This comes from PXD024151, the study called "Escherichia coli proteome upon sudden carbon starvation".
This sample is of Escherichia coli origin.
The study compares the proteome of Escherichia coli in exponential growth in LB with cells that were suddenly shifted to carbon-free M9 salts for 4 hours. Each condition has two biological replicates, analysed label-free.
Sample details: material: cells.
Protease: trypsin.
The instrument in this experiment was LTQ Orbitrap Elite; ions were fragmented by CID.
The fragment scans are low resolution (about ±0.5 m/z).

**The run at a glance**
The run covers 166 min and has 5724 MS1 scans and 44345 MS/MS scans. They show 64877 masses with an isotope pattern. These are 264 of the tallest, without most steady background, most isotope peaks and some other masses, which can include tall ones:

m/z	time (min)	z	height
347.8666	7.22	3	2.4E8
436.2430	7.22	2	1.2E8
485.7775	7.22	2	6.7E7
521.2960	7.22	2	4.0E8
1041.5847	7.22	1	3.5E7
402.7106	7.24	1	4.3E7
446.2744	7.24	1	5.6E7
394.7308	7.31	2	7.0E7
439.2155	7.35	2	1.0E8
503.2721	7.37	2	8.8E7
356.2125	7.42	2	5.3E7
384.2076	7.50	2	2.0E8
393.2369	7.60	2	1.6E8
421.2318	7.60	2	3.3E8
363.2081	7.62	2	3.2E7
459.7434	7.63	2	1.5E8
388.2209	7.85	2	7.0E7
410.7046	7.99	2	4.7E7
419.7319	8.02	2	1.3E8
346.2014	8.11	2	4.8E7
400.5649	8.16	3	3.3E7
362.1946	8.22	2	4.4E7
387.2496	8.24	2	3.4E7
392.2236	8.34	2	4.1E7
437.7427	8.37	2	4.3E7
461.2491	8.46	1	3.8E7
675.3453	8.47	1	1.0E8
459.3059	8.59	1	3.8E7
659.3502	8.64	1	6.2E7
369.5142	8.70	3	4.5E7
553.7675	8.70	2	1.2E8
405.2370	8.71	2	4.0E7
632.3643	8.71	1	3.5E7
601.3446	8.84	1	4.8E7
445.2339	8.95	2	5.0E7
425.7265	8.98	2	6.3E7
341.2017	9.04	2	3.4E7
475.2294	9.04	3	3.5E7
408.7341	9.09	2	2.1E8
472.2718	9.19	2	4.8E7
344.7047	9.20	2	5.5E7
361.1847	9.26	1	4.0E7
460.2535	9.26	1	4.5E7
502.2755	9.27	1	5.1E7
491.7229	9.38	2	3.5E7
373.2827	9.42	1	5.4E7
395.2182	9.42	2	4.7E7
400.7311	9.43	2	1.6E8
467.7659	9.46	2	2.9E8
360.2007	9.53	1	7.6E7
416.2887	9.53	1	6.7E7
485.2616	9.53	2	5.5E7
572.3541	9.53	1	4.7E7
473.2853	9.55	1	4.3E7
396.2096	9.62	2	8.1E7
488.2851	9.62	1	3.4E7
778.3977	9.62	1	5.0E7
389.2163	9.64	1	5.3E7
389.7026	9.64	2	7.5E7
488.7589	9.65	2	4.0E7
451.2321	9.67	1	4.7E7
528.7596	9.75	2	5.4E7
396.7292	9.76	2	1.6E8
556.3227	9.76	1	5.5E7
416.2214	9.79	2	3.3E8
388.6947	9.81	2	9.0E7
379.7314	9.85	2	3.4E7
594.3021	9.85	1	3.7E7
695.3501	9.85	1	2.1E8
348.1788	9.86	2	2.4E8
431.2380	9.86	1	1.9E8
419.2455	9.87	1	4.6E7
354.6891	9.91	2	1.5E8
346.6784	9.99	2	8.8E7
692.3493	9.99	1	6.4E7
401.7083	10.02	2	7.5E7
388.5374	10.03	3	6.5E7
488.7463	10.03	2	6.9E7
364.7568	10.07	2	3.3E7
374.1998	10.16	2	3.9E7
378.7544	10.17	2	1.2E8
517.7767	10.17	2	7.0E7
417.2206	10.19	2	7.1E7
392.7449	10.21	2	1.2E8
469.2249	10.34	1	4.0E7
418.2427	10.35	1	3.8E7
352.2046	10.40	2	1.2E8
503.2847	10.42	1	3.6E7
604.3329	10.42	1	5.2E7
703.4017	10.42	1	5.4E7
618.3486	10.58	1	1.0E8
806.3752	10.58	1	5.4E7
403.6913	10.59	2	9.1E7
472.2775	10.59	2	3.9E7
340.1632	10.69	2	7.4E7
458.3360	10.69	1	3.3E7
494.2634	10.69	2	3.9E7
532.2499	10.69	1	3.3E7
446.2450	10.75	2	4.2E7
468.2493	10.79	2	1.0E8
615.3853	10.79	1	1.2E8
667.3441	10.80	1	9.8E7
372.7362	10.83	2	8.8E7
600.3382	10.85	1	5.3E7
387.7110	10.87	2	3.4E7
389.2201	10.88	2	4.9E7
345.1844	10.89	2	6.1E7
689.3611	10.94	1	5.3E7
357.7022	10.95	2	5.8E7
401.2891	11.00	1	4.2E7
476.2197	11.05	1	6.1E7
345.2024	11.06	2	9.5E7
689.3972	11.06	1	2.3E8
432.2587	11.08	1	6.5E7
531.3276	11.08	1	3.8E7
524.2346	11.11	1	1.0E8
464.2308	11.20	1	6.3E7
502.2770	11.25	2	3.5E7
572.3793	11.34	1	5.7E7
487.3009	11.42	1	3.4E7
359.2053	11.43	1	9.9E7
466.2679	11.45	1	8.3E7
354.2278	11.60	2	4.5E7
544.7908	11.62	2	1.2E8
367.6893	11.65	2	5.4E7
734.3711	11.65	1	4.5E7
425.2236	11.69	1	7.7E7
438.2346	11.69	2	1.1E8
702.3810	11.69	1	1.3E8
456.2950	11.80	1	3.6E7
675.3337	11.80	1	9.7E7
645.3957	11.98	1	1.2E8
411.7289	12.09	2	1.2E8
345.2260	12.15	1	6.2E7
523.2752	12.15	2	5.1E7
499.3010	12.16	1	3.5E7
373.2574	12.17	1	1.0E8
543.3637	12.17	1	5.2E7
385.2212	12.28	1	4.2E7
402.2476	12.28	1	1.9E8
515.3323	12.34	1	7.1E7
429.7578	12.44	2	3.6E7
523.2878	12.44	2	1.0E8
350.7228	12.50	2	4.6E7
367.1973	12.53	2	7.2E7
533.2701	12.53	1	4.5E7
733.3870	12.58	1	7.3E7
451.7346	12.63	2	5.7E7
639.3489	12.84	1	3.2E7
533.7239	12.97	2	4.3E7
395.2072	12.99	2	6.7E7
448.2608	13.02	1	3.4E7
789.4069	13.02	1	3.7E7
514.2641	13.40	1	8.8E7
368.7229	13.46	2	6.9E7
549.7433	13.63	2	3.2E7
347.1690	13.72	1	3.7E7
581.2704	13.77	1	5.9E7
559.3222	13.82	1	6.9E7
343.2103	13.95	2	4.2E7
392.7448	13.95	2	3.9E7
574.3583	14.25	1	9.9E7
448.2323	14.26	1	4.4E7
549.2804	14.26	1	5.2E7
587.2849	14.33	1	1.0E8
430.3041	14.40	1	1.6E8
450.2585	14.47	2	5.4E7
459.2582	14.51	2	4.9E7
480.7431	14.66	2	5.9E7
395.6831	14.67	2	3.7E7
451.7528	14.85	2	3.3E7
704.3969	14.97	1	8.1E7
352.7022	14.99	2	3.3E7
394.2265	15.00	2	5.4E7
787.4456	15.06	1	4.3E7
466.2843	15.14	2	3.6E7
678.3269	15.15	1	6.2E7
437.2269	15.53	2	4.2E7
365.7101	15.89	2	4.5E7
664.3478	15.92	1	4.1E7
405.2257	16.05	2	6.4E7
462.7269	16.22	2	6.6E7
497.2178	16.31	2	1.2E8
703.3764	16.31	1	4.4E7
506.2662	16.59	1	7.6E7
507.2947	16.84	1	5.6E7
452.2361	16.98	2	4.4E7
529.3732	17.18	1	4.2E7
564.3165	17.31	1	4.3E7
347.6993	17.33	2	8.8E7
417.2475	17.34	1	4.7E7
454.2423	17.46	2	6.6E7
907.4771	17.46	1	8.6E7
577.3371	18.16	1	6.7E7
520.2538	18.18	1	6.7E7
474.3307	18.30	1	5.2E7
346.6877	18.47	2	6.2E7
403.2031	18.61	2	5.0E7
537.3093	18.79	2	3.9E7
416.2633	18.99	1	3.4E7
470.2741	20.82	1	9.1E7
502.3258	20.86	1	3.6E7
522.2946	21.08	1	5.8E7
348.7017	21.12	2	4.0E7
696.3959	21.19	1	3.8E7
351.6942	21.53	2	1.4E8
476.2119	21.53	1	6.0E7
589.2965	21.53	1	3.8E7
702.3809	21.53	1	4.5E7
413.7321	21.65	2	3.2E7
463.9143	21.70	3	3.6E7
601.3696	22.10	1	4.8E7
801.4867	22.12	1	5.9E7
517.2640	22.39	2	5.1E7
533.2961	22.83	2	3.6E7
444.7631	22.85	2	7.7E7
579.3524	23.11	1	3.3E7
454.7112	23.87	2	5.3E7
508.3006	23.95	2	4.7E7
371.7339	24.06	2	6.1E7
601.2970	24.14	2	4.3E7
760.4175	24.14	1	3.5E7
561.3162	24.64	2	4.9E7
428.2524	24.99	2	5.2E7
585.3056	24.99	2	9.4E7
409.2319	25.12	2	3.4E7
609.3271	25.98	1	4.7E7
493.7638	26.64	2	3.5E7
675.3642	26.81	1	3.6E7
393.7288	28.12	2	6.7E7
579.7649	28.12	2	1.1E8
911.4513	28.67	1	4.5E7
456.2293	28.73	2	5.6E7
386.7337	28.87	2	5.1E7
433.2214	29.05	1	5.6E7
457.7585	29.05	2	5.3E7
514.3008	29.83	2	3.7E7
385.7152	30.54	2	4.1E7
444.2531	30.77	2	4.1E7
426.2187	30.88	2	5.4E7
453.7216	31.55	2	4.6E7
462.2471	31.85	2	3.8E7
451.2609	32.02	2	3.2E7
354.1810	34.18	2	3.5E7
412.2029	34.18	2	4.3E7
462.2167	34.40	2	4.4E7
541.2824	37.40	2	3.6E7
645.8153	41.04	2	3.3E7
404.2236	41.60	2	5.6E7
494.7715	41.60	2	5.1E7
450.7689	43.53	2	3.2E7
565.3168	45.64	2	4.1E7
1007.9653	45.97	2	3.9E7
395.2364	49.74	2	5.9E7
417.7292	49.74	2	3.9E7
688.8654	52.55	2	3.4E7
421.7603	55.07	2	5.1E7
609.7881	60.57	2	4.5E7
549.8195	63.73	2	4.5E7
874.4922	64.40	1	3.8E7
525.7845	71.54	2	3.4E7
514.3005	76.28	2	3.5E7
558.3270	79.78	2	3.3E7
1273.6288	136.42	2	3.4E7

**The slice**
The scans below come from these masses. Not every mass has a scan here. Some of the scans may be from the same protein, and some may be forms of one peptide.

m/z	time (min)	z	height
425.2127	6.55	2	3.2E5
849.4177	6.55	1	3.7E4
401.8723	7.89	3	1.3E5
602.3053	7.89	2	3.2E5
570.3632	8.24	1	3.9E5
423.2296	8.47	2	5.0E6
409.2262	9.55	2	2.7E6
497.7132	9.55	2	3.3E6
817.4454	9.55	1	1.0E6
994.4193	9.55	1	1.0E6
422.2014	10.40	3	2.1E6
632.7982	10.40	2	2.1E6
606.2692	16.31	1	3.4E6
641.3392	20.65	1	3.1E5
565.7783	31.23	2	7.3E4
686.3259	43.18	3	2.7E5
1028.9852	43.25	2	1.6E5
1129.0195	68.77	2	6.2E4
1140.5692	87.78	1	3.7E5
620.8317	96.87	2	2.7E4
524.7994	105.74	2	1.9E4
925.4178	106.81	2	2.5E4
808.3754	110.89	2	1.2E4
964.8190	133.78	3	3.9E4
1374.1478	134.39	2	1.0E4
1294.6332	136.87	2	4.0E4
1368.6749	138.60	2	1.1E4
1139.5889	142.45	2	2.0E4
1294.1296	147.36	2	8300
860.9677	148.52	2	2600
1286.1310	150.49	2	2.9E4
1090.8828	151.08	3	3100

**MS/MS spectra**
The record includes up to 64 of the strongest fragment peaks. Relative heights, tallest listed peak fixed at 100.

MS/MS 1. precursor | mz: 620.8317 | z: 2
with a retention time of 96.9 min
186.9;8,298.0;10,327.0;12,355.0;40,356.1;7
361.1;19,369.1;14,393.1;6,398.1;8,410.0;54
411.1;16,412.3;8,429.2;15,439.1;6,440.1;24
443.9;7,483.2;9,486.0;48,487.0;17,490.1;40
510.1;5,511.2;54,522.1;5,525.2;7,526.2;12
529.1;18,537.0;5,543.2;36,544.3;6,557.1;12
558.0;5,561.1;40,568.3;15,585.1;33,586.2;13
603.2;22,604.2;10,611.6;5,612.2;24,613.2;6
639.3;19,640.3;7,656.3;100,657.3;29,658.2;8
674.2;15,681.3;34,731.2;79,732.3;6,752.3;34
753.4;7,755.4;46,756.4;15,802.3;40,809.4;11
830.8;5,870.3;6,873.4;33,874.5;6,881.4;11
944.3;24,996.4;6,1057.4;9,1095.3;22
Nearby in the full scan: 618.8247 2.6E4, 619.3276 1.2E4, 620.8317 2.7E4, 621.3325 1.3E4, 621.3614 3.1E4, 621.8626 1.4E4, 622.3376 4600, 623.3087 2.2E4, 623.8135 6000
Match: (-17.03)-QGWMVLNGPKK
Reliability: 99%
Peak assignments: 656.3 y6, 486.0 b4, 755.4 y7, 355.0 b3, 543.2 y5, 585.1 b5, 657.3 y6 iso1, 639.3 y6-NH3, 487.0 b4 iso1, 429.2 y4, 756.4 y7 iso1, 586.2 b5 iso1, 327.0 a3, 526.2 y5-NH3, 557.1 a5, 356.1 b3 iso1, 443.9 y8 2+, 640.3 y6-NH3 iso1, 525.2 y5-H2O, 544.3 y5 iso1, 611.6 precursor-H2O 2+

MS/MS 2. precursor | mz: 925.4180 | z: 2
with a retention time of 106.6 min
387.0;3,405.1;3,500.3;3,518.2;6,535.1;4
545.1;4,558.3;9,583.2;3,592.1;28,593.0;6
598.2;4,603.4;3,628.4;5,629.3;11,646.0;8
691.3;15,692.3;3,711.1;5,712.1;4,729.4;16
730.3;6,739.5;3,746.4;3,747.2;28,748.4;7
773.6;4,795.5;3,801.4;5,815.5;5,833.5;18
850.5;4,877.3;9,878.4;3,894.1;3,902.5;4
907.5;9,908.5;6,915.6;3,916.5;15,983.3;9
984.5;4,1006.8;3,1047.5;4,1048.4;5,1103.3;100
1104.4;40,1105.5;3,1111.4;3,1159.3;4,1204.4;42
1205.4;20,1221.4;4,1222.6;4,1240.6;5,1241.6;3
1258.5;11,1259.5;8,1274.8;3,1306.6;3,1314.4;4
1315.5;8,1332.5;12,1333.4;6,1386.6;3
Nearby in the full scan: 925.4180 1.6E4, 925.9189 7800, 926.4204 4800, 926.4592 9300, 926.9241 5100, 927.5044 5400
Match: AMSDLQTPEWVGADCAR
Reliability: 99%
Peak assignments: 1103.3 y10, 1204.4 y11, 1104.4 y10 iso1, 592.1 y6, 747.2 b7, 1205.4 y11 iso1, 916.5 precursor-H2O 2+, 691.3 y7, 1332.5 y12, 629.3 b6-NH3, 1258.5 b11, 877.3 y8, 1315.5 b12, 646.0 b6, 1259.5 b11 iso1, 748.4 b7 iso1, 1333.4 y12 iso1, 518.2 b5, 593.0 y6 iso1, 1159.3 b10, 535.1 y5, 405.1 b4, 692.3 y7 iso1, 878.4 y8 iso1, 387.0 b4-H2O, 1386.6 b13

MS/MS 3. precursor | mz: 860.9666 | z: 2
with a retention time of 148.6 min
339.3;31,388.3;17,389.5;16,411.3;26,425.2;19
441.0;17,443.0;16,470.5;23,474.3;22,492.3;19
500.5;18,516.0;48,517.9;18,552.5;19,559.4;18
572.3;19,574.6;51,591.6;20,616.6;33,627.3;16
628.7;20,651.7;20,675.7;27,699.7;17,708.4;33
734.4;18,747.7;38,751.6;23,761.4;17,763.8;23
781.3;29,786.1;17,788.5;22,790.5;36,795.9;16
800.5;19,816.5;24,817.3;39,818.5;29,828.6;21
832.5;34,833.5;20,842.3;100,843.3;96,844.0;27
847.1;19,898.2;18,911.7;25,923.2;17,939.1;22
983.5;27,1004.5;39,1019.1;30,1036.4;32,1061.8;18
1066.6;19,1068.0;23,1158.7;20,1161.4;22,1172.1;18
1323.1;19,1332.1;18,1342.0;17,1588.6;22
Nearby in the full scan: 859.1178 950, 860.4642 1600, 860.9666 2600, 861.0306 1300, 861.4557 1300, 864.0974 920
Match: no confident match

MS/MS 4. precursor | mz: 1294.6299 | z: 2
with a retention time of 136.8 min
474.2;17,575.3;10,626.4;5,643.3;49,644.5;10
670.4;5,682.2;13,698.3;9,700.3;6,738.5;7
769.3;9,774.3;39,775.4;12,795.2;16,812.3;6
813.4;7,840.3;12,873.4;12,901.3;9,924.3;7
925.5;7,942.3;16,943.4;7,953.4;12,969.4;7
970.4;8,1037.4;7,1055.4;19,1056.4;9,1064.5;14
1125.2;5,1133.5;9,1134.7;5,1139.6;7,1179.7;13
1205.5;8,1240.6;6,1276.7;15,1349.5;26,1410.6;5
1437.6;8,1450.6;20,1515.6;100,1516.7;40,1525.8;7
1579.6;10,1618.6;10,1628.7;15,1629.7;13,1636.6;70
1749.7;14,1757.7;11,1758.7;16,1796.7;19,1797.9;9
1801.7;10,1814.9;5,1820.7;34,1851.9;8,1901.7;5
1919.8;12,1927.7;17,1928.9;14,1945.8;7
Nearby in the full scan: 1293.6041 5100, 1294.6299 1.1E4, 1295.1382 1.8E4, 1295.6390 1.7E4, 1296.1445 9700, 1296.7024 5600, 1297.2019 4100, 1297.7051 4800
Match: VPAYDPEAVAEHAIGM(+15.99)MMTLNRR
Reliability: 30%
Other candidates: EMGTGLVVTELM(+15.99)GQGVSAITGDYSR picked at isotope +1 (confidence 20%)
Peak assignments (first sequence): 643.3 b6, 942.3 b9, 873.4 y15 2+, 943.4 b9 iso1, 925.5 b9-NH3, 1945.8 y17, 924.3 b9-H2O, 626.4 b6-NH3

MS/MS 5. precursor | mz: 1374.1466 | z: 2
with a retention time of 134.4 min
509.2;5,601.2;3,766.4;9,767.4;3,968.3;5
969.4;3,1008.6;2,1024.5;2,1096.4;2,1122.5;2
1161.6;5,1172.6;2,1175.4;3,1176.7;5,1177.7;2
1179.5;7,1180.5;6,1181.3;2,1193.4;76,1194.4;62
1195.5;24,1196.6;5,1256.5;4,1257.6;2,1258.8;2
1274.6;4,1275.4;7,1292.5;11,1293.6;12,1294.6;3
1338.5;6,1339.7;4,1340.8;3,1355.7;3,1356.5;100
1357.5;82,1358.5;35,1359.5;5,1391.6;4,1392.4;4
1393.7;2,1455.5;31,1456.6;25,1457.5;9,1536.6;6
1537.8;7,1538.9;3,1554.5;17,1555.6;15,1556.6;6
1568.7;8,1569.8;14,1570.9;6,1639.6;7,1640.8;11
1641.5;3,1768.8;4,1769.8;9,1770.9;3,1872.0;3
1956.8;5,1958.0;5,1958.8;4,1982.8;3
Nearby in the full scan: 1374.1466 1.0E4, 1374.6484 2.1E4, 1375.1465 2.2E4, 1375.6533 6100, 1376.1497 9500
Match: LGVDC(+57.02)VFSTEALVYPQSDGTVC(+57.02)AMK
Reliability: 90%
Peak assignments: 1356.5 y12, 1357.5 y12 iso1, 1193.4 y11, 1194.4 y11 iso1, 1455.5 y13, 1456.6 y13 iso1, 1554.5 b14, 1555.6 b14 iso1, 1292.5 b12, 766.4 y7, 1568.7 y14, 1639.6 y15, 1179.5 b11, 1338.5 y12-H2O, 1180.5 b11 iso1, 1536.6 b14-H2O, 968.3 y9, 1161.6 b11-H2O, 509.2 y4, 1956.8 y18, 1391.6 b13, 1768.8 y16, 1392.4 b13 iso1, 1274.6 b12-H2O, 767.4 y7 iso1, 969.4 y9 iso1, 1175.4 y11-H2O, 1096.4 y10

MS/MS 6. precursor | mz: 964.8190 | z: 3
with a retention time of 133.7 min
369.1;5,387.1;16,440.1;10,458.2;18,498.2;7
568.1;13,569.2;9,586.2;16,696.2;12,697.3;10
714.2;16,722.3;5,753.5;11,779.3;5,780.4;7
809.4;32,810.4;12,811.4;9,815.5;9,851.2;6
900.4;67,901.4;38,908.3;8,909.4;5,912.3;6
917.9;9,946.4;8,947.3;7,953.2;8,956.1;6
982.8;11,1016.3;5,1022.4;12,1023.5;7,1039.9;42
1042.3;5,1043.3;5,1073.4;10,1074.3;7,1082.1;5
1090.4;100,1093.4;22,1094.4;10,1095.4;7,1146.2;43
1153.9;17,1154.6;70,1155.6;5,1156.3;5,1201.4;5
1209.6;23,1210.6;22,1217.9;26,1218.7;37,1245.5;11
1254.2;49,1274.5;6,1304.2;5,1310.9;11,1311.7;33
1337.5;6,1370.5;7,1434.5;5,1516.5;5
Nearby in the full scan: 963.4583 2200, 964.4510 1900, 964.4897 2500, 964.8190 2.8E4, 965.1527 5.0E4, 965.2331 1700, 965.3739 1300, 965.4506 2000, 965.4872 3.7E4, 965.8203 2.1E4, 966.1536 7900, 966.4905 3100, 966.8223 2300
Match: TGLDAQQTNMDVIANNLANVSTNGFKR
Reliability: 99%
Peak assignments: 1090.4 y20 2+, 900.4 b17 2+, 1039.9 y19 2+, 809.4 y7, 1217.9 y22 2+, 1209.6 y22-NH3 2+ or y22-H2O 2+, 1093.4 y10, 458.2 b5, 1153.9 y21 2+, 387.1 b4, 586.2 b6, 714.2 b7, 568.1 b6-H2O, 810.4 y7 iso1, 1022.4 y9, 696.2 b7-H2O, 753.5 y14 2+, 982.8 y18 2+, 1310.9 y24 2+, 1094.4 y10 iso1, 440.1 b5-H2O, 908.3 y8, 1023.5 y9 iso1, 1370.5 b13-NH3, 1274.5 b12, 722.3 y6, 909.4 y8 iso1, 369.1 b4-H2O, 1434.5 y13

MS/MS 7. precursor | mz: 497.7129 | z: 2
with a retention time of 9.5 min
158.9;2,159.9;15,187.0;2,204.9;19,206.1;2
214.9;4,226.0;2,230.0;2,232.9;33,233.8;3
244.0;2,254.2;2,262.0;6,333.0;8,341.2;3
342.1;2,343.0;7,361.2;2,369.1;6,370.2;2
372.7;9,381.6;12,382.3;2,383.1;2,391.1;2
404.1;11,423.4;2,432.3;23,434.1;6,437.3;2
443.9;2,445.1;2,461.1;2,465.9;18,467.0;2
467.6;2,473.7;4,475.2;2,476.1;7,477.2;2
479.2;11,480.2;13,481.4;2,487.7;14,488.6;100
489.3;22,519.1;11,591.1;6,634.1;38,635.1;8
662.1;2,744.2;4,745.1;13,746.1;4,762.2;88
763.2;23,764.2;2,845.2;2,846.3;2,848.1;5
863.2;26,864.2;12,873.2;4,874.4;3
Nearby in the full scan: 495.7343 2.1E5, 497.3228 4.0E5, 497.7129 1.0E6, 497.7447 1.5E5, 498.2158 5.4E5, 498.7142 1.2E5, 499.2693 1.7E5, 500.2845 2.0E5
Match: MTQDDAADK
Reliability: 99%
Peak assignments: 488.6 precursor-H2O 2+, 762.2 y7, 634.1 y6, 232.9 b2, 863.2 y8, 432.3 y8 2+, 763.2 y7 iso1, 204.9 a2, 745.1 y7-NH3, 381.6 y7 2+, 864.2 y8 iso1, 404.1 y4, 519.1 y5, 372.7 y7-H2O 2+, 333.0 y3 or a3, 635.1 y6 iso1, 343.0 b3-H2O, 476.1 b4, 262.0 y2, 591.1 b5, 848.1 b8, 214.9 b2-H2O, 744.2 y7-H2O, 746.1 y7-NH3 iso1, 662.1 b6, 477.2 b4 iso1

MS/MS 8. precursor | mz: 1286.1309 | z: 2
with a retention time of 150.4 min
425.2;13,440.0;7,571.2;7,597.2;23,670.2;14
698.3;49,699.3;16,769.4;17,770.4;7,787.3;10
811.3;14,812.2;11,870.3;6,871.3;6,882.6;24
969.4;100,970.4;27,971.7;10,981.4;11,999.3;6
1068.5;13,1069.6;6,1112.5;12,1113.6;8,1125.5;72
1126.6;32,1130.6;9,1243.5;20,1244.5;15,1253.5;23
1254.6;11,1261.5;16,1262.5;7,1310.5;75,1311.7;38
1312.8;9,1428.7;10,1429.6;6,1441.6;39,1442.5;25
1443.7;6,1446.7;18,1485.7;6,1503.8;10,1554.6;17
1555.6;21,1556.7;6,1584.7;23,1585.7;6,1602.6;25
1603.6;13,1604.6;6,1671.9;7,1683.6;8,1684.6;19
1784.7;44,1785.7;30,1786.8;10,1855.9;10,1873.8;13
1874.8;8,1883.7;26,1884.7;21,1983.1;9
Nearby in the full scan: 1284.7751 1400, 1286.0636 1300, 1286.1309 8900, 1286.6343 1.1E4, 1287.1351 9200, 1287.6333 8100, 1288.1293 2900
Match: EMGTGLVVTELMGQGVSAITGDYSR
Reliability: 99%
Peak assignments: 969.4 y9, 1310.5 y13, 1125.5 y11, 698.3 y6, 1784.7 y17, 1441.6 y14, 1311.7 y13 iso1, 1126.6 y11 iso1, 1785.7 y17 iso1, 970.4 y9 iso1, 1883.7 y18, 1602.6 b16, 1442.5 y14 iso1, 597.2 y5, 1253.5 y12, 1584.7 b16-H2O, 1884.7 y18 iso1, 1243.5 b12-H2O, 1446.7 b14, 1554.6 y15, 1261.5 b12, 699.3 y6 iso1, 1244.5 b12-H2O iso1, 670.2 b7-H2O, 811.3 y7, 425.2 y3, 1873.8 b19, 1603.6 b16 iso1, 1068.5 y10, 1112.5 b11-H2O, 1254.6 y12 iso1, 1855.9 b19-H2O, 787.3 b8, 1130.6 b11, 1113.6 b11-H2O iso1, 1683.6 y16, 1874.8 b19 iso1, 1262.5 b12 iso1, 1671.9 b17-H2O, 571.2 b6-H2O, 1485.7 b15-H2O, 1069.6 y10 iso1, 871.3 b9-NH3, 999.3 b10-H2O, 870.3 b9-H2O

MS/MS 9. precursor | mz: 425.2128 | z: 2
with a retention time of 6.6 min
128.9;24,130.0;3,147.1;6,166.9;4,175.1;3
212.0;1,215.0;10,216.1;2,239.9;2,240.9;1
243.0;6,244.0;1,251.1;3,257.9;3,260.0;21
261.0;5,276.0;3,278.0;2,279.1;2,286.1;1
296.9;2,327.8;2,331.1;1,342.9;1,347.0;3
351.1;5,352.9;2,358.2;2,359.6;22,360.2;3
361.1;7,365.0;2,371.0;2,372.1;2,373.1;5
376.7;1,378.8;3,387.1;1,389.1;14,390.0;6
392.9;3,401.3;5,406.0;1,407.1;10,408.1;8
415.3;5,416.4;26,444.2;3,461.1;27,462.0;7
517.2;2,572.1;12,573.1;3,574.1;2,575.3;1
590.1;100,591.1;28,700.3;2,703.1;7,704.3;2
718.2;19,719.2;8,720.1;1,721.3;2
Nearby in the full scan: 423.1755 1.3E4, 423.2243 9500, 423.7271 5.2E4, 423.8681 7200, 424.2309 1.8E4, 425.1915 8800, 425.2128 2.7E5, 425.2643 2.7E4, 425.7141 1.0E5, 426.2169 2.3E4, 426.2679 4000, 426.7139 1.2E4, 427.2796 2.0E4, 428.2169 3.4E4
Match: MKEGQEK
Reliability: 99%
Peak assignments: 590.1 y5, 591.1 y5 iso1, 461.1 y4, 416.4 precursor-H2O 2+, 128.9 y1-H2O, 359.6 y6 2+, 260.0 b2, 718.2 y6, 389.1 b3, 572.1 y5-H2O, 719.2 y6 iso1, 462.0 y4 iso1, 361.1 a3, 703.1 b6, 243.0 b2-NH3, 147.1 y1, 276.0 y2, 444.2 y4-NH3, 257.9 y2-H2O, 372.1 b3-NH3, 574.1 b5, 704.3 b6 iso1

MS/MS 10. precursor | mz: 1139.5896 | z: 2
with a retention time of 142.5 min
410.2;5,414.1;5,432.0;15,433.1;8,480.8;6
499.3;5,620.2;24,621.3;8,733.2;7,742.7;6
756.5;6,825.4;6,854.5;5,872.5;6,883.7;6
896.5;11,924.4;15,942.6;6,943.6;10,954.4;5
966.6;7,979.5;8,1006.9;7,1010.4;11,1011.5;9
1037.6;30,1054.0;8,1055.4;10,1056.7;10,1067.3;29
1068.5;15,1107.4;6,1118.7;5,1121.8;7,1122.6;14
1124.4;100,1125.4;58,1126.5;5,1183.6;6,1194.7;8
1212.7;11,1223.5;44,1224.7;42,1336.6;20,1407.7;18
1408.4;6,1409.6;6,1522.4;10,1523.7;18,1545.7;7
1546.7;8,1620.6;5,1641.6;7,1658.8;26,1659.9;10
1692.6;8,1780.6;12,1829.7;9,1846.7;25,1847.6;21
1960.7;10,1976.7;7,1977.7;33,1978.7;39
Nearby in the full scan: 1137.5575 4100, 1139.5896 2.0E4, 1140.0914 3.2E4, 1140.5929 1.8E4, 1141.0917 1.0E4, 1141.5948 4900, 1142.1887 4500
Match: ASLAGVSGLDALVGGNYIGMMPGK
Reliability: 99%
Peak assignments: 1124.4 y11, 1125.4 y11 iso1, 1223.5 y12, 1978.7 b21 iso1, 1977.7 b21, 1037.6 b12-H2O, 1067.3 y10, 1658.8 b18, 1846.7 b20, 620.2 y6, 1847.6 b20 iso1, 1336.6 y13, 1407.7 y14, 924.4 b11-H2O, 432.0 y4, 896.5 y8, 1010.4 y9, 1960.7 b21-NH3, 1522.4 y15, 1659.9 b18 iso1, 1055.4 b12, 1829.7 b20-NH3, 1011.5 y9 iso1, 621.3 y6 iso1, 1692.6 y17, 1546.7 b17 iso1, 733.2 y7, 1641.6 b18-NH3, 1545.7 b17, 942.6 b11, 1107.4 y11-NH3, 756.5 b9, 1183.6 a14, 414.1 y4-H2O, 499.3 b6

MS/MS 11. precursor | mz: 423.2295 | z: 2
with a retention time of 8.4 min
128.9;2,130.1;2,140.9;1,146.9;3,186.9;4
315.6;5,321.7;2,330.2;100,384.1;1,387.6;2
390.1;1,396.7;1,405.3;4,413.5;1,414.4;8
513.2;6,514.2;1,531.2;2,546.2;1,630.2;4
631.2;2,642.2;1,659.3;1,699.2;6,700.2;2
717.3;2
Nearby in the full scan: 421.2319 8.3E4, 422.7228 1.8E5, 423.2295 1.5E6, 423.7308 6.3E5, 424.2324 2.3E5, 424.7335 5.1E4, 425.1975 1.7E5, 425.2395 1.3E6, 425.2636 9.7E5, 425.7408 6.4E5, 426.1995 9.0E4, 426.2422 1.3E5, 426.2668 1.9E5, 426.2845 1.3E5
Match: ADLRNEK
Reliability: 99%
Peak assignments: 330.2 y5 2+, 414.4 precursor-H2O 2+, 699.2 b6, 186.9 b2, 146.9 y1, 387.6 y6 2+, 128.9 y1-H2O, 700.2 b6 iso1, 390.1 y3

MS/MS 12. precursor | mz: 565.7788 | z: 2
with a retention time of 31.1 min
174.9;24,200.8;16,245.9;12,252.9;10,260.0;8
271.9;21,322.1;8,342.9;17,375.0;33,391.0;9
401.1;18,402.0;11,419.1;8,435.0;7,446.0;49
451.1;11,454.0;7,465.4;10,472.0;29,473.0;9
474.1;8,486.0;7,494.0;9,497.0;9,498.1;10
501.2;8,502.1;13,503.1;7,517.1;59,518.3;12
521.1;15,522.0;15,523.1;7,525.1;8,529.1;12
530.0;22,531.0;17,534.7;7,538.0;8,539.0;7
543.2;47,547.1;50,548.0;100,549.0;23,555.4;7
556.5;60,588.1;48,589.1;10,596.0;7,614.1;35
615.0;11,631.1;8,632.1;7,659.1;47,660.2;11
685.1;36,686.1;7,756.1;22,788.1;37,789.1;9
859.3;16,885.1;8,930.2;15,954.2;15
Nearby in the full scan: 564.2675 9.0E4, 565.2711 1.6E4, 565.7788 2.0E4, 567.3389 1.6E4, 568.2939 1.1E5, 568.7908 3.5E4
Match: AEAAEAAAAEAR
Reliability: 99%
Peak assignments: 556.5 precursor-H2O 2+, 517.1 y5, 446.0 y4, 588.1 y6, 659.1 y7, 788.1 y8, 685.1 b8, 614.1 b7, 375.0 y3, 472.0 b5, 174.9 y1, 530.0 y11 2+, 756.1 b9, 271.9 b3, 342.9 b4, 200.8 b2, 859.3 y9, 930.2 y10, 245.9 y2, 660.2 y7 iso1, 615.0 b7 iso1, 589.1 y6 iso1, 473.0 b5 iso1, 789.1 y8 iso1, 885.1 b10, 525.1 b6-H2O, 596.0 b7-H2O, 454.0 b5-H2O, 686.1 b8 iso1

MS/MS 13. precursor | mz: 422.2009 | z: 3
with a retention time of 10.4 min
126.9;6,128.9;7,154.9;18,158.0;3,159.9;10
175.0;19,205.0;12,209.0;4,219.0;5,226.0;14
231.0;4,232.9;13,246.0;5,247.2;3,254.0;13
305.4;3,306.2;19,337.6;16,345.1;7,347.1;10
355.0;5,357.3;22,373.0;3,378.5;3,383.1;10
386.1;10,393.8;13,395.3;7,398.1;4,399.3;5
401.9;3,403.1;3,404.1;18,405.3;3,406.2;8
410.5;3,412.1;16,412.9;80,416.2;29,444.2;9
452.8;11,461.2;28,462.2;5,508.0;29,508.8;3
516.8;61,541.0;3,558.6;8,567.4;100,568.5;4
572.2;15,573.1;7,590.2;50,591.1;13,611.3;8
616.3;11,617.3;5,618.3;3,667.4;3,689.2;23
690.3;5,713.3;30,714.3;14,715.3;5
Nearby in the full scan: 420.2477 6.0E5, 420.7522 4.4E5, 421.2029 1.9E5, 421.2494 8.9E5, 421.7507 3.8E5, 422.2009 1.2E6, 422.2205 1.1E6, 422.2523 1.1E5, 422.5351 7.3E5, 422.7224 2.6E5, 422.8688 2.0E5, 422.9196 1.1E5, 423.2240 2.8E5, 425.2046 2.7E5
Against scan 7, this peptide measures about 270.17 Da heavier. Recurring here: scan 7's b2. Shifted by that mass, divided by the ion's charge: scan 7's y7 2+ to 516.8 (y10 2+ here), y8 2+ to 567.4 (y11 2+ here).
Match: MTQDDAADKAAK
Reliability: 99%
Peak assignments: 567.4 y11 2+, 516.8 y10 2+, 337.6 y7 2+, 232.9 b2, 205.0 a2, 452.8 y9 2+, 395.3 y8 2+, 399.3 y4-H2O

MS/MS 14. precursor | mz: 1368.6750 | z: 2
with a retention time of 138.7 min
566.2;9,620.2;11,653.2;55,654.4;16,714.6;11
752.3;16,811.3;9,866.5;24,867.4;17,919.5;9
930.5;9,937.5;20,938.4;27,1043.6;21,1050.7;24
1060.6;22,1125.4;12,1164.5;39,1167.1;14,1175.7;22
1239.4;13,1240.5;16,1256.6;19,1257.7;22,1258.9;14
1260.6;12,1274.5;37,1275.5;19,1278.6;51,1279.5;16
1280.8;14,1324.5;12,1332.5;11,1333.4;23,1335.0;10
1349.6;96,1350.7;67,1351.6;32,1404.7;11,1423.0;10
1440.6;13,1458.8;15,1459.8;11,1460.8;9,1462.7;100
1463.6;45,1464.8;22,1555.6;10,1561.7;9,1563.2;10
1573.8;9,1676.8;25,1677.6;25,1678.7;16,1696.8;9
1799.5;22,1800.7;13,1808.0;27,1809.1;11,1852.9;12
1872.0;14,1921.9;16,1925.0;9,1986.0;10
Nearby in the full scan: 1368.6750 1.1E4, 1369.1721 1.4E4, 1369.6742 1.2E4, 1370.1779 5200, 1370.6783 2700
Relative to scan 6, the neutral mass is about 156.10 Da lighter. Recurring here: that scan's b12. Moved by the same mass: that scan's y6 to 566.2 (y5 here), y7 to 653.2 (y6 here), y8 to 752.3 (y7 here), y9 to 866.5 (y8 here), y10 to 937.5 (y9 here).
Match: TGLDAQQTNMDVIANNLANVSTNGFK
Reliability: 99%
Peak assignments: 1462.7 y14, 1349.6 y13, 1350.7 y13 iso1, 653.2 y6, 1278.6 y12, 1463.6 y14 iso1, 1164.5 y11, 1274.5 b12, 1808.0 y17, 1677.6 y16 iso1, 1676.8 y16, 866.5 y8, 1050.7 y10, 1175.7 y22 2+ or b11, 1060.6 b10, 1257.7 b12-NH3, 937.5 y9, 1256.6 b12-H2O, 1275.5 b12 iso1, 867.4 y8 iso1, 1921.9 y18, 1279.5 y12 iso1, 654.4 y6 iso1, 752.3 y7, 1458.8 b14, 1440.6 b14-H2O, 1260.6 y12-H2O, 1852.9 b18-H2O, 1809.1 y17 iso1, 1459.8 b14 iso1, 1555.6 b15-NH3, 566.2 y5, 1561.7 y15

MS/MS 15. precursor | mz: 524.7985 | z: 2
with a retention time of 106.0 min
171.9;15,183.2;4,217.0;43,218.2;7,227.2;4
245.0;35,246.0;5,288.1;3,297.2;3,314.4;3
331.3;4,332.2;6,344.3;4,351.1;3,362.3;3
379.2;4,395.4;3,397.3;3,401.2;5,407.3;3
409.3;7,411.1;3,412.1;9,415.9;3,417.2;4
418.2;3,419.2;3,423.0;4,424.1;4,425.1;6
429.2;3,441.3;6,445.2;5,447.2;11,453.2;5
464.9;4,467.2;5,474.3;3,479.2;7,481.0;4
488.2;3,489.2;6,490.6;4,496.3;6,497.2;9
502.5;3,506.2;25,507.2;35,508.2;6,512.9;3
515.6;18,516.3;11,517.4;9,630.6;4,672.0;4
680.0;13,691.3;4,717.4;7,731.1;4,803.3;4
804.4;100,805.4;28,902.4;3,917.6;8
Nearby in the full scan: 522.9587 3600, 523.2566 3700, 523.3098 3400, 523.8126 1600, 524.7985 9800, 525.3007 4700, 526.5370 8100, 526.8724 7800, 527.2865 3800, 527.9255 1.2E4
Match: MISSLWIAK
Reliability: 99%
Peak assignments: 804.4 y7, 217.0 a2, 245.0 b2, 805.4 y7 iso1, 515.6 precursor-H2O 2+, 517.4 y4, 917.6 y8, 218.2 y2, 717.4 y6, 332.2 b3, 401.2 b4-H2O, 331.3 y3, 227.2 b2-H2O, 419.2 b4

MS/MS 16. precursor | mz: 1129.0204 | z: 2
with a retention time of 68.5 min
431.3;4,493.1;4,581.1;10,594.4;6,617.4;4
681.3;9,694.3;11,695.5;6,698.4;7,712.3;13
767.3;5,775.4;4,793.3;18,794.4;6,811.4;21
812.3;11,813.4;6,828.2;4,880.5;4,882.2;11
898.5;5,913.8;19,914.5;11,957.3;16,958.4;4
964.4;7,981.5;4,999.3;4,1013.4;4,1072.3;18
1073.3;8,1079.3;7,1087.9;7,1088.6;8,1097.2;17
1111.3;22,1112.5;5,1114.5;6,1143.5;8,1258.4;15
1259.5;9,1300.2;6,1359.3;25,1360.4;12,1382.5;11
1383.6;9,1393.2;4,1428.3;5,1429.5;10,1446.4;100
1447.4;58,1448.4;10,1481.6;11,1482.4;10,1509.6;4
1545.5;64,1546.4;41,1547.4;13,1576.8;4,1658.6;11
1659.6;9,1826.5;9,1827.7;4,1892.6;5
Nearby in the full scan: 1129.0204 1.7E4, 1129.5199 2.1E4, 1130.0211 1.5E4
Match: LTDTPAIVSTDADEM(+15.99)STQM(+15.99)AK
Reliability: 99%
Peak assignments: 1446.4 y13, 1545.5 y14, 1447.4 y13 iso1, 1546.4 y14 iso1, 1359.3 y12, 811.4 b8, 913.8 y17 2+, 793.3 b8-H2O, 1072.3 y9, 957.3 y8, 1258.4 y11, 712.3 b7, 1360.4 y12 iso1, 694.3 b7-H2O, 812.3 b8 iso1, 1658.6 y15, 581.1 b6-H2O, 1429.5 b14, 1259.5 y11 iso1, 1826.5 y17, 681.3 y6, 1659.6 y15 iso1, 1073.3 y9 iso1, 1143.5 y10, 964.4 y18 2+, 695.5 b7-H2O iso1, 794.4 b8-H2O iso1, 594.4 y5, 1114.5 b11, 898.5 b9, 1428.3 y13-H2O, 1892.6 b18, 1827.7 y17 iso1, 981.5 b10-H2O, 1576.8 b15, 958.4 y8 iso1, 999.3 b10, 431.3 b4, 493.1 y4, 828.2 y7, 880.5 b9-H2O

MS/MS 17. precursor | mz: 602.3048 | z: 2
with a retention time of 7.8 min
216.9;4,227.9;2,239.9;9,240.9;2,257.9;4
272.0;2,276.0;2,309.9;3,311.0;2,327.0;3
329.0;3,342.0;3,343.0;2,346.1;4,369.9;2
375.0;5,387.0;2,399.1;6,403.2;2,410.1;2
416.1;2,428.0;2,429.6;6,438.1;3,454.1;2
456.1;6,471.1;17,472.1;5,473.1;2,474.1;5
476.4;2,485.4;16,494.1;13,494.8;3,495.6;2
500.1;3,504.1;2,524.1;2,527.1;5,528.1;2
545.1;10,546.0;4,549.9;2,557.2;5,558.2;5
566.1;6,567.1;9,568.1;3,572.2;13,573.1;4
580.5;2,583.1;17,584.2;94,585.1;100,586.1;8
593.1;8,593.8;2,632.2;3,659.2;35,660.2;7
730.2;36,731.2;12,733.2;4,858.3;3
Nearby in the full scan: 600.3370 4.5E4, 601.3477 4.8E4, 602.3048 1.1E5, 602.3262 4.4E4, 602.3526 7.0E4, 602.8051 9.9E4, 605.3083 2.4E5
Match: SEEKASTPAQR
Reliability: 99%
Peak assignments: 730.2 y7, 659.2 y6, 471.1 y4, 572.2 y5, 494.1 y9 2+, 731.2 y7 iso1, 545.1 b5, 660.2 y6 iso1, 429.6 y8 2+, 456.1 b4-H2O, 474.1 b4, 527.1 b5-H2O, 472.1 y4 iso1, 346.1 b3, 733.2 b7, 546.0 b5 iso1, 216.9 b2, 573.1 y5 iso1, 858.3 y8, 632.2 b6

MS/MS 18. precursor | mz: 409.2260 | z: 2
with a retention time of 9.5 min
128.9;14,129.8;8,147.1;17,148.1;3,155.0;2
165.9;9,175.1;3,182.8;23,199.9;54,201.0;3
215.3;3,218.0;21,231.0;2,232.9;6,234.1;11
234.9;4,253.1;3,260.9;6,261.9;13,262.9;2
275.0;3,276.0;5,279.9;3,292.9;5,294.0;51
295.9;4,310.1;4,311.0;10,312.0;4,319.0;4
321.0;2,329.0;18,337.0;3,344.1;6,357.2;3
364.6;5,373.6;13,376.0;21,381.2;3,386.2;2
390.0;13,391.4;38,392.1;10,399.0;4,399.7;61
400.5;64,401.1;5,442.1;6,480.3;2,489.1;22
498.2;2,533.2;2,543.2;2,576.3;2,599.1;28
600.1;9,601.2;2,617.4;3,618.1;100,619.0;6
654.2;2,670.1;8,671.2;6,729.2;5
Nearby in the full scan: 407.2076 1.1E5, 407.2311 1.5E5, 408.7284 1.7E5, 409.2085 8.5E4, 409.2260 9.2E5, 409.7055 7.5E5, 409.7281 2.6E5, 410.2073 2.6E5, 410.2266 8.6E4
Match: AQEITQK
Reliability: 90%
Peak assignments: 618.1 y5, 400.5 precursor-H2O 2+, 199.9 b2, 182.8 b2-NH3, 489.1 y4, 376.0 y3, 329.0 b3, 147.1 y1, 128.9 y1-H2O, 373.6 y6 2+, 311.0 b3-H2O, 671.2 b6, 619.0 y5 iso1, 442.1 b4, 729.2 y6-NH3, 275.0 y2, 654.2 b6-NH3, 543.2 b5

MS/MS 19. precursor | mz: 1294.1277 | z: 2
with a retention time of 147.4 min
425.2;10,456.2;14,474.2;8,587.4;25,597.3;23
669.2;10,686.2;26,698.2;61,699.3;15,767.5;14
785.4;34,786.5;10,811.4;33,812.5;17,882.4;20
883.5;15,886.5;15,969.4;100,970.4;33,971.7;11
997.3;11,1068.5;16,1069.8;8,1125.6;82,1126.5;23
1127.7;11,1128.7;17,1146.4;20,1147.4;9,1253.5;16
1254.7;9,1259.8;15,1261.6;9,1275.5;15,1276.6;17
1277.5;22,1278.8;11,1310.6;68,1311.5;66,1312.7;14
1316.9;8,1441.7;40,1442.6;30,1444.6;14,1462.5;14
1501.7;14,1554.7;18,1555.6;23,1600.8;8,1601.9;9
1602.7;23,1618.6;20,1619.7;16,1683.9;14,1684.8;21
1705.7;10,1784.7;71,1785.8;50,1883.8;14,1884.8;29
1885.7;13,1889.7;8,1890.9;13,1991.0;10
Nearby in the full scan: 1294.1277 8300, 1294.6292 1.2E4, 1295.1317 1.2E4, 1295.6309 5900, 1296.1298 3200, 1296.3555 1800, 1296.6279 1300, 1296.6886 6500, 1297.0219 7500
Relative to scan 8, this peptide measures about 15.99 Da heavier. Shared peaks include scan 8's y11, y12, y13, y14, y15, y16, y17 and y18. Shifted by that mass: that scan's b11 to 1146.4, b12 to 1277.5, b14 to 1462.5, b16 to 1618.6, b19 to 1889.7.
Match: EM(+15.99)GTGLVVTELMGQGVSAITGDYSR
Reliability: 99%
Peak assignments: 969.4 y9, 1125.6 y11, 1784.7 y17, 1310.6 y13, 1311.5 y13 iso1, 698.2 y6, 1785.8 y17 iso1, 1441.7 y14, 785.4 b8-H2O, 811.4 y7, 970.4 y9 iso1, 1442.6 y14 iso1, 686.2 b7-H2O, 597.3 y5, 1126.5 y11 iso1, 1277.5 b12, 882.4 y8, 1146.4 b11, 1618.6 b16, 1554.7 y15, 812.5 y7 iso1, 1128.7 b11-H2O, 1253.5 y12, 1619.7 b16 iso1, 1068.5 y10, 886.5 b9-H2O, 699.3 y6 iso1, 883.5 y8 iso1, 1501.7 b15-H2O, 1883.8 y18, 1444.6 b14-H2O, 1462.5 b14, 1683.9 y16, 1991.0 b20, 425.2 y3, 1705.7 b17, 786.5 b8-H2O iso1, 1147.4 b11 iso1, 1601.9 b16-H2O iso1, 1254.7 y12 iso1, 1889.7 b19, 1600.8 b16-H2O, 474.2 b5-H2O

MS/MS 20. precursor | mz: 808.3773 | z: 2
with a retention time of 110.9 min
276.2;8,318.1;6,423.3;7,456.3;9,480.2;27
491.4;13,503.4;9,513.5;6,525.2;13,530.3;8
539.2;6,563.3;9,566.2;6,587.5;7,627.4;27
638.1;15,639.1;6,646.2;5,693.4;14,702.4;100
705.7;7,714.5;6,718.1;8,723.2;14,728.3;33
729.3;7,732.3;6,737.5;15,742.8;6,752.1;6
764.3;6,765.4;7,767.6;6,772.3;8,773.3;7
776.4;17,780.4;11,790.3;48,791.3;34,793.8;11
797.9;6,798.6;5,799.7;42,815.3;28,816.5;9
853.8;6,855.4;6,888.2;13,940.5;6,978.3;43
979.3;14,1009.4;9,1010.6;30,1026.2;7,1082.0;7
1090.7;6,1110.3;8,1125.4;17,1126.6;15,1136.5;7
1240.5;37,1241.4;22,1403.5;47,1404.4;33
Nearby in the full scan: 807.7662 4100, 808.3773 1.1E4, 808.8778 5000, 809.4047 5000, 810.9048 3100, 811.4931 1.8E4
Match: LVYDM(+15.99)YSTFGFEK
Reliability: 99%
Peak assignments: 702.4 y11 2+, 1403.5 y11, 978.3 y8, 799.7 precursor-H2O 2+, 1240.5 y10, 728.3 y6, 1404.4 y11 iso1, 815.3 y7, 627.4 y5, 480.2 y4, 1241.4 y10 iso1, 1125.4 y9, 1126.6 y9 iso1, 638.1 b5, 693.4 y11-H2O 2+, 979.3 y8 iso1, 491.4 b4, 888.2 b7, 563.3 y9 2+, 276.2 y2, 1136.5 b9, 423.3 y3, 729.3 y6 iso1, 742.8 y12-H2O 2+, 639.1 b5 iso1

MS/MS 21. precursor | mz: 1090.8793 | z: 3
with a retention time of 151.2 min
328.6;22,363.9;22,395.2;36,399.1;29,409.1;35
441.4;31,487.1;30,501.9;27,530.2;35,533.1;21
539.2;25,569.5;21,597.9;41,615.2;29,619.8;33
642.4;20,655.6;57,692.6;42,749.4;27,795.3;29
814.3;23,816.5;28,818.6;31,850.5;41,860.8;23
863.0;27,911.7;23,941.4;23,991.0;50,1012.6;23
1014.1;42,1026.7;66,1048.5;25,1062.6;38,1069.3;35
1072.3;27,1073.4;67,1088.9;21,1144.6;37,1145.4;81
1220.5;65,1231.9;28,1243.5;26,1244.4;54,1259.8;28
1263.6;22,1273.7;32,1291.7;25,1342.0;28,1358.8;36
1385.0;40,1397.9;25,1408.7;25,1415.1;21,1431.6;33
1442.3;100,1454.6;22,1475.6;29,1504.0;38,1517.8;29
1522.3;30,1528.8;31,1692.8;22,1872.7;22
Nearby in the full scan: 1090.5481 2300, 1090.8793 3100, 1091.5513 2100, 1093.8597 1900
Match: LLDVPFTM(+15.99)ADATTLTEAGYVGEDVENIIQK picked at isotope +1
Reliability: 55%
Peak assignments: 1014.1 b19 2+, 1385.0 b26 2+, 1144.6 y10, 441.4 b4, 1522.3 y28 2+, 1517.8 y14-NH3, 615.2 y5, 1243.5 y11, 1291.7 b12, 941.4 y8-NH3, 1263.6 b24 2+ or a12, 1415.1 y26 2+

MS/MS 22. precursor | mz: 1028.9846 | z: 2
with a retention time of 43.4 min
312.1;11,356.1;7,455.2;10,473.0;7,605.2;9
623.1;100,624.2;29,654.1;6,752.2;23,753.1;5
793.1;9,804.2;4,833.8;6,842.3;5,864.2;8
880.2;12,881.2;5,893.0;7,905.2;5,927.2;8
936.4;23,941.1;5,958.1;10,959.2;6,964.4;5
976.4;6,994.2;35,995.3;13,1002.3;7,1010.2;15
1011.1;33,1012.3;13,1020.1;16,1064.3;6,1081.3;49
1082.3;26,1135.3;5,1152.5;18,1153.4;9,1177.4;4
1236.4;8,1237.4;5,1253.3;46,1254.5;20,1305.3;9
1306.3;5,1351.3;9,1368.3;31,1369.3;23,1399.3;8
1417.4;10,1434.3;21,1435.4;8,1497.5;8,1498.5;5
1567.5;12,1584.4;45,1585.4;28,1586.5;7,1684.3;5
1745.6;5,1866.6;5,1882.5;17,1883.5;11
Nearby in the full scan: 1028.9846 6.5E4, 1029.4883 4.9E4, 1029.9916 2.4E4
Match: NASTVSEDTASNQEPTLHR
Reliability: 99%
Peak assignments: 623.1 y5, 1081.3 y9, 1253.3 y11, 1584.4 y14, 994.2 y8, 1368.3 y12, 624.2 y5 iso1, 1585.4 y14 iso1, 1082.3 y9 iso1, 1369.3 y12 iso1, 752.2 y6, 936.4 y17 2+, 1434.3 b14, 1254.5 y11 iso1, 1152.5 y10, 1882.5 b18, 995.3 y8 iso1, 880.2 y7, 1567.5 y14-NH3, 312.1 y2, 1883.5 b18 iso1, 958.1 b10-H2O, 1417.4 b14-NH3, 793.1 y14 2+, 1153.4 y10 iso1, 1351.3 y12-NH3, 1305.3 b13, 927.2 y17-H2O 2+, 1236.4 y11-NH3, 1497.5 y13, 1435.4 b14 iso1, 356.1 b4-H2O, 473.0 b5, 1064.3 y9-NH3, 842.3 y15 2+, 1135.3 y10-NH3, 753.1 y6 iso1, 1498.5 y13 iso1, 1237.4 y11-NH3 iso1, 1306.3 b13 iso1, 905.2 b9, 881.2 y7 iso1, 1745.6 b17, 1177.4 b12, 804.2 b8

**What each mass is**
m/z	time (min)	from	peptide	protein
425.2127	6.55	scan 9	MKEGQEK	htpG
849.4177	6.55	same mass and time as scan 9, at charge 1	MKEGQEK	htpG
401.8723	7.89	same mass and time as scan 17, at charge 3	SEEKASTPAQR	sucB
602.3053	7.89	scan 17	SEEKASTPAQR	sucB
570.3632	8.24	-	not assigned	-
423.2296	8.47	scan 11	ADLRNEK	thrS
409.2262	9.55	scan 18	AQEITQK	-
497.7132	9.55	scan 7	MTQDDAADK	dtpA
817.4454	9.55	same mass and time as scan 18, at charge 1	AQEITQK	-
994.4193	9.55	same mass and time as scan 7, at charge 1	MTQDDAADK	dtpA
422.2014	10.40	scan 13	MTQDDAADKAAK	dtpA
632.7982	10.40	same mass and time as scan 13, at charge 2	MTQDDAADKAAK	dtpA
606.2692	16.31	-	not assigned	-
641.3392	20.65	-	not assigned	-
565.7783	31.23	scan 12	AEAAEAAAAEAR	tolA
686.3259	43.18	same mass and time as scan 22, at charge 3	NASTVSEDTASNQEPTLHR	pheP
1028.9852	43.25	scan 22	NASTVSEDTASNQEPTLHR	pheP
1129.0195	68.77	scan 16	LTDTPAIVSTDADEM(+15.99)STQM(+15.99)AK	htpG
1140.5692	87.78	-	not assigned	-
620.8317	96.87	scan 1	(-17.03)-QGWMVLNGPKK	alaA
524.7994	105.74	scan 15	MISSLWIAK	flgG
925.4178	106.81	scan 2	AMSDLQTPEWVGADCAR	pmbA
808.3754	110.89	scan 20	LVYDM(+15.99)YSTFGFEK	thrS
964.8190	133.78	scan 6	TGLDAQQTNMDVIANNLANVSTNGFKR	flgG
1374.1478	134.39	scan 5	LGVDC(+57.02)VFSTEALVYPQSDGTVC(+57.02)AMK	tcdA
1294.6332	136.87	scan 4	VPAYDPEAVAEHAIGM(+15.99)MMTLNRR (only a guess)	-
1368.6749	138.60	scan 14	TGLDAQQTNMDVIANNLANVSTNGFK	flgG
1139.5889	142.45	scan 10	ASLAGVSGLDALVGGNYIGMMPGK	letB
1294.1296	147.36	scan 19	EM(+15.99)GTGLVVTELMGQGVSAITGDYSR	pmbA
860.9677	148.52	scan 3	not assigned	-
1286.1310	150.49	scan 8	EMGTGLVVTELMGQGVSAITGDYSR	pmbA
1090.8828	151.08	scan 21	LLDVPFTM(+15.99)ADATTLTEAGYVGEDVENIIQK picked at isotope +1 (uncertain)	clpX, if the peptide is right

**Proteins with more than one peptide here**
- Scans 2, 8 and 19: 2 peptides of Metalloprotease PmbA (pmbA, P0AFK1). These scans cover residues 212-228 and 366-390 of its 450 residues.
- Scans 6, 14 and 15: 3 peptides of Flagellar basal-body rod protein FlgG (flgG, P0ABX7). These scans cover residues 1-36 of its 260 residues.
- Scans 7 and 13: 2 peptides of Dipeptide and tripeptide permease A (dtpA, Q8X651). These scans cover residues 485-496 of its 500 residues.
- Scans 9 and 16: 2 peptides of Chaperone protein HtpG (htpG, P0A6Z5). These scans cover residues 423-429 and 532-552 of its 624 residues.
- Scans 11 and 20: 2 peptides of Threonine--tRNA ligase (thrS, Q8XE27). These scans cover residues 403-415 and 571-577 of its 642 residues.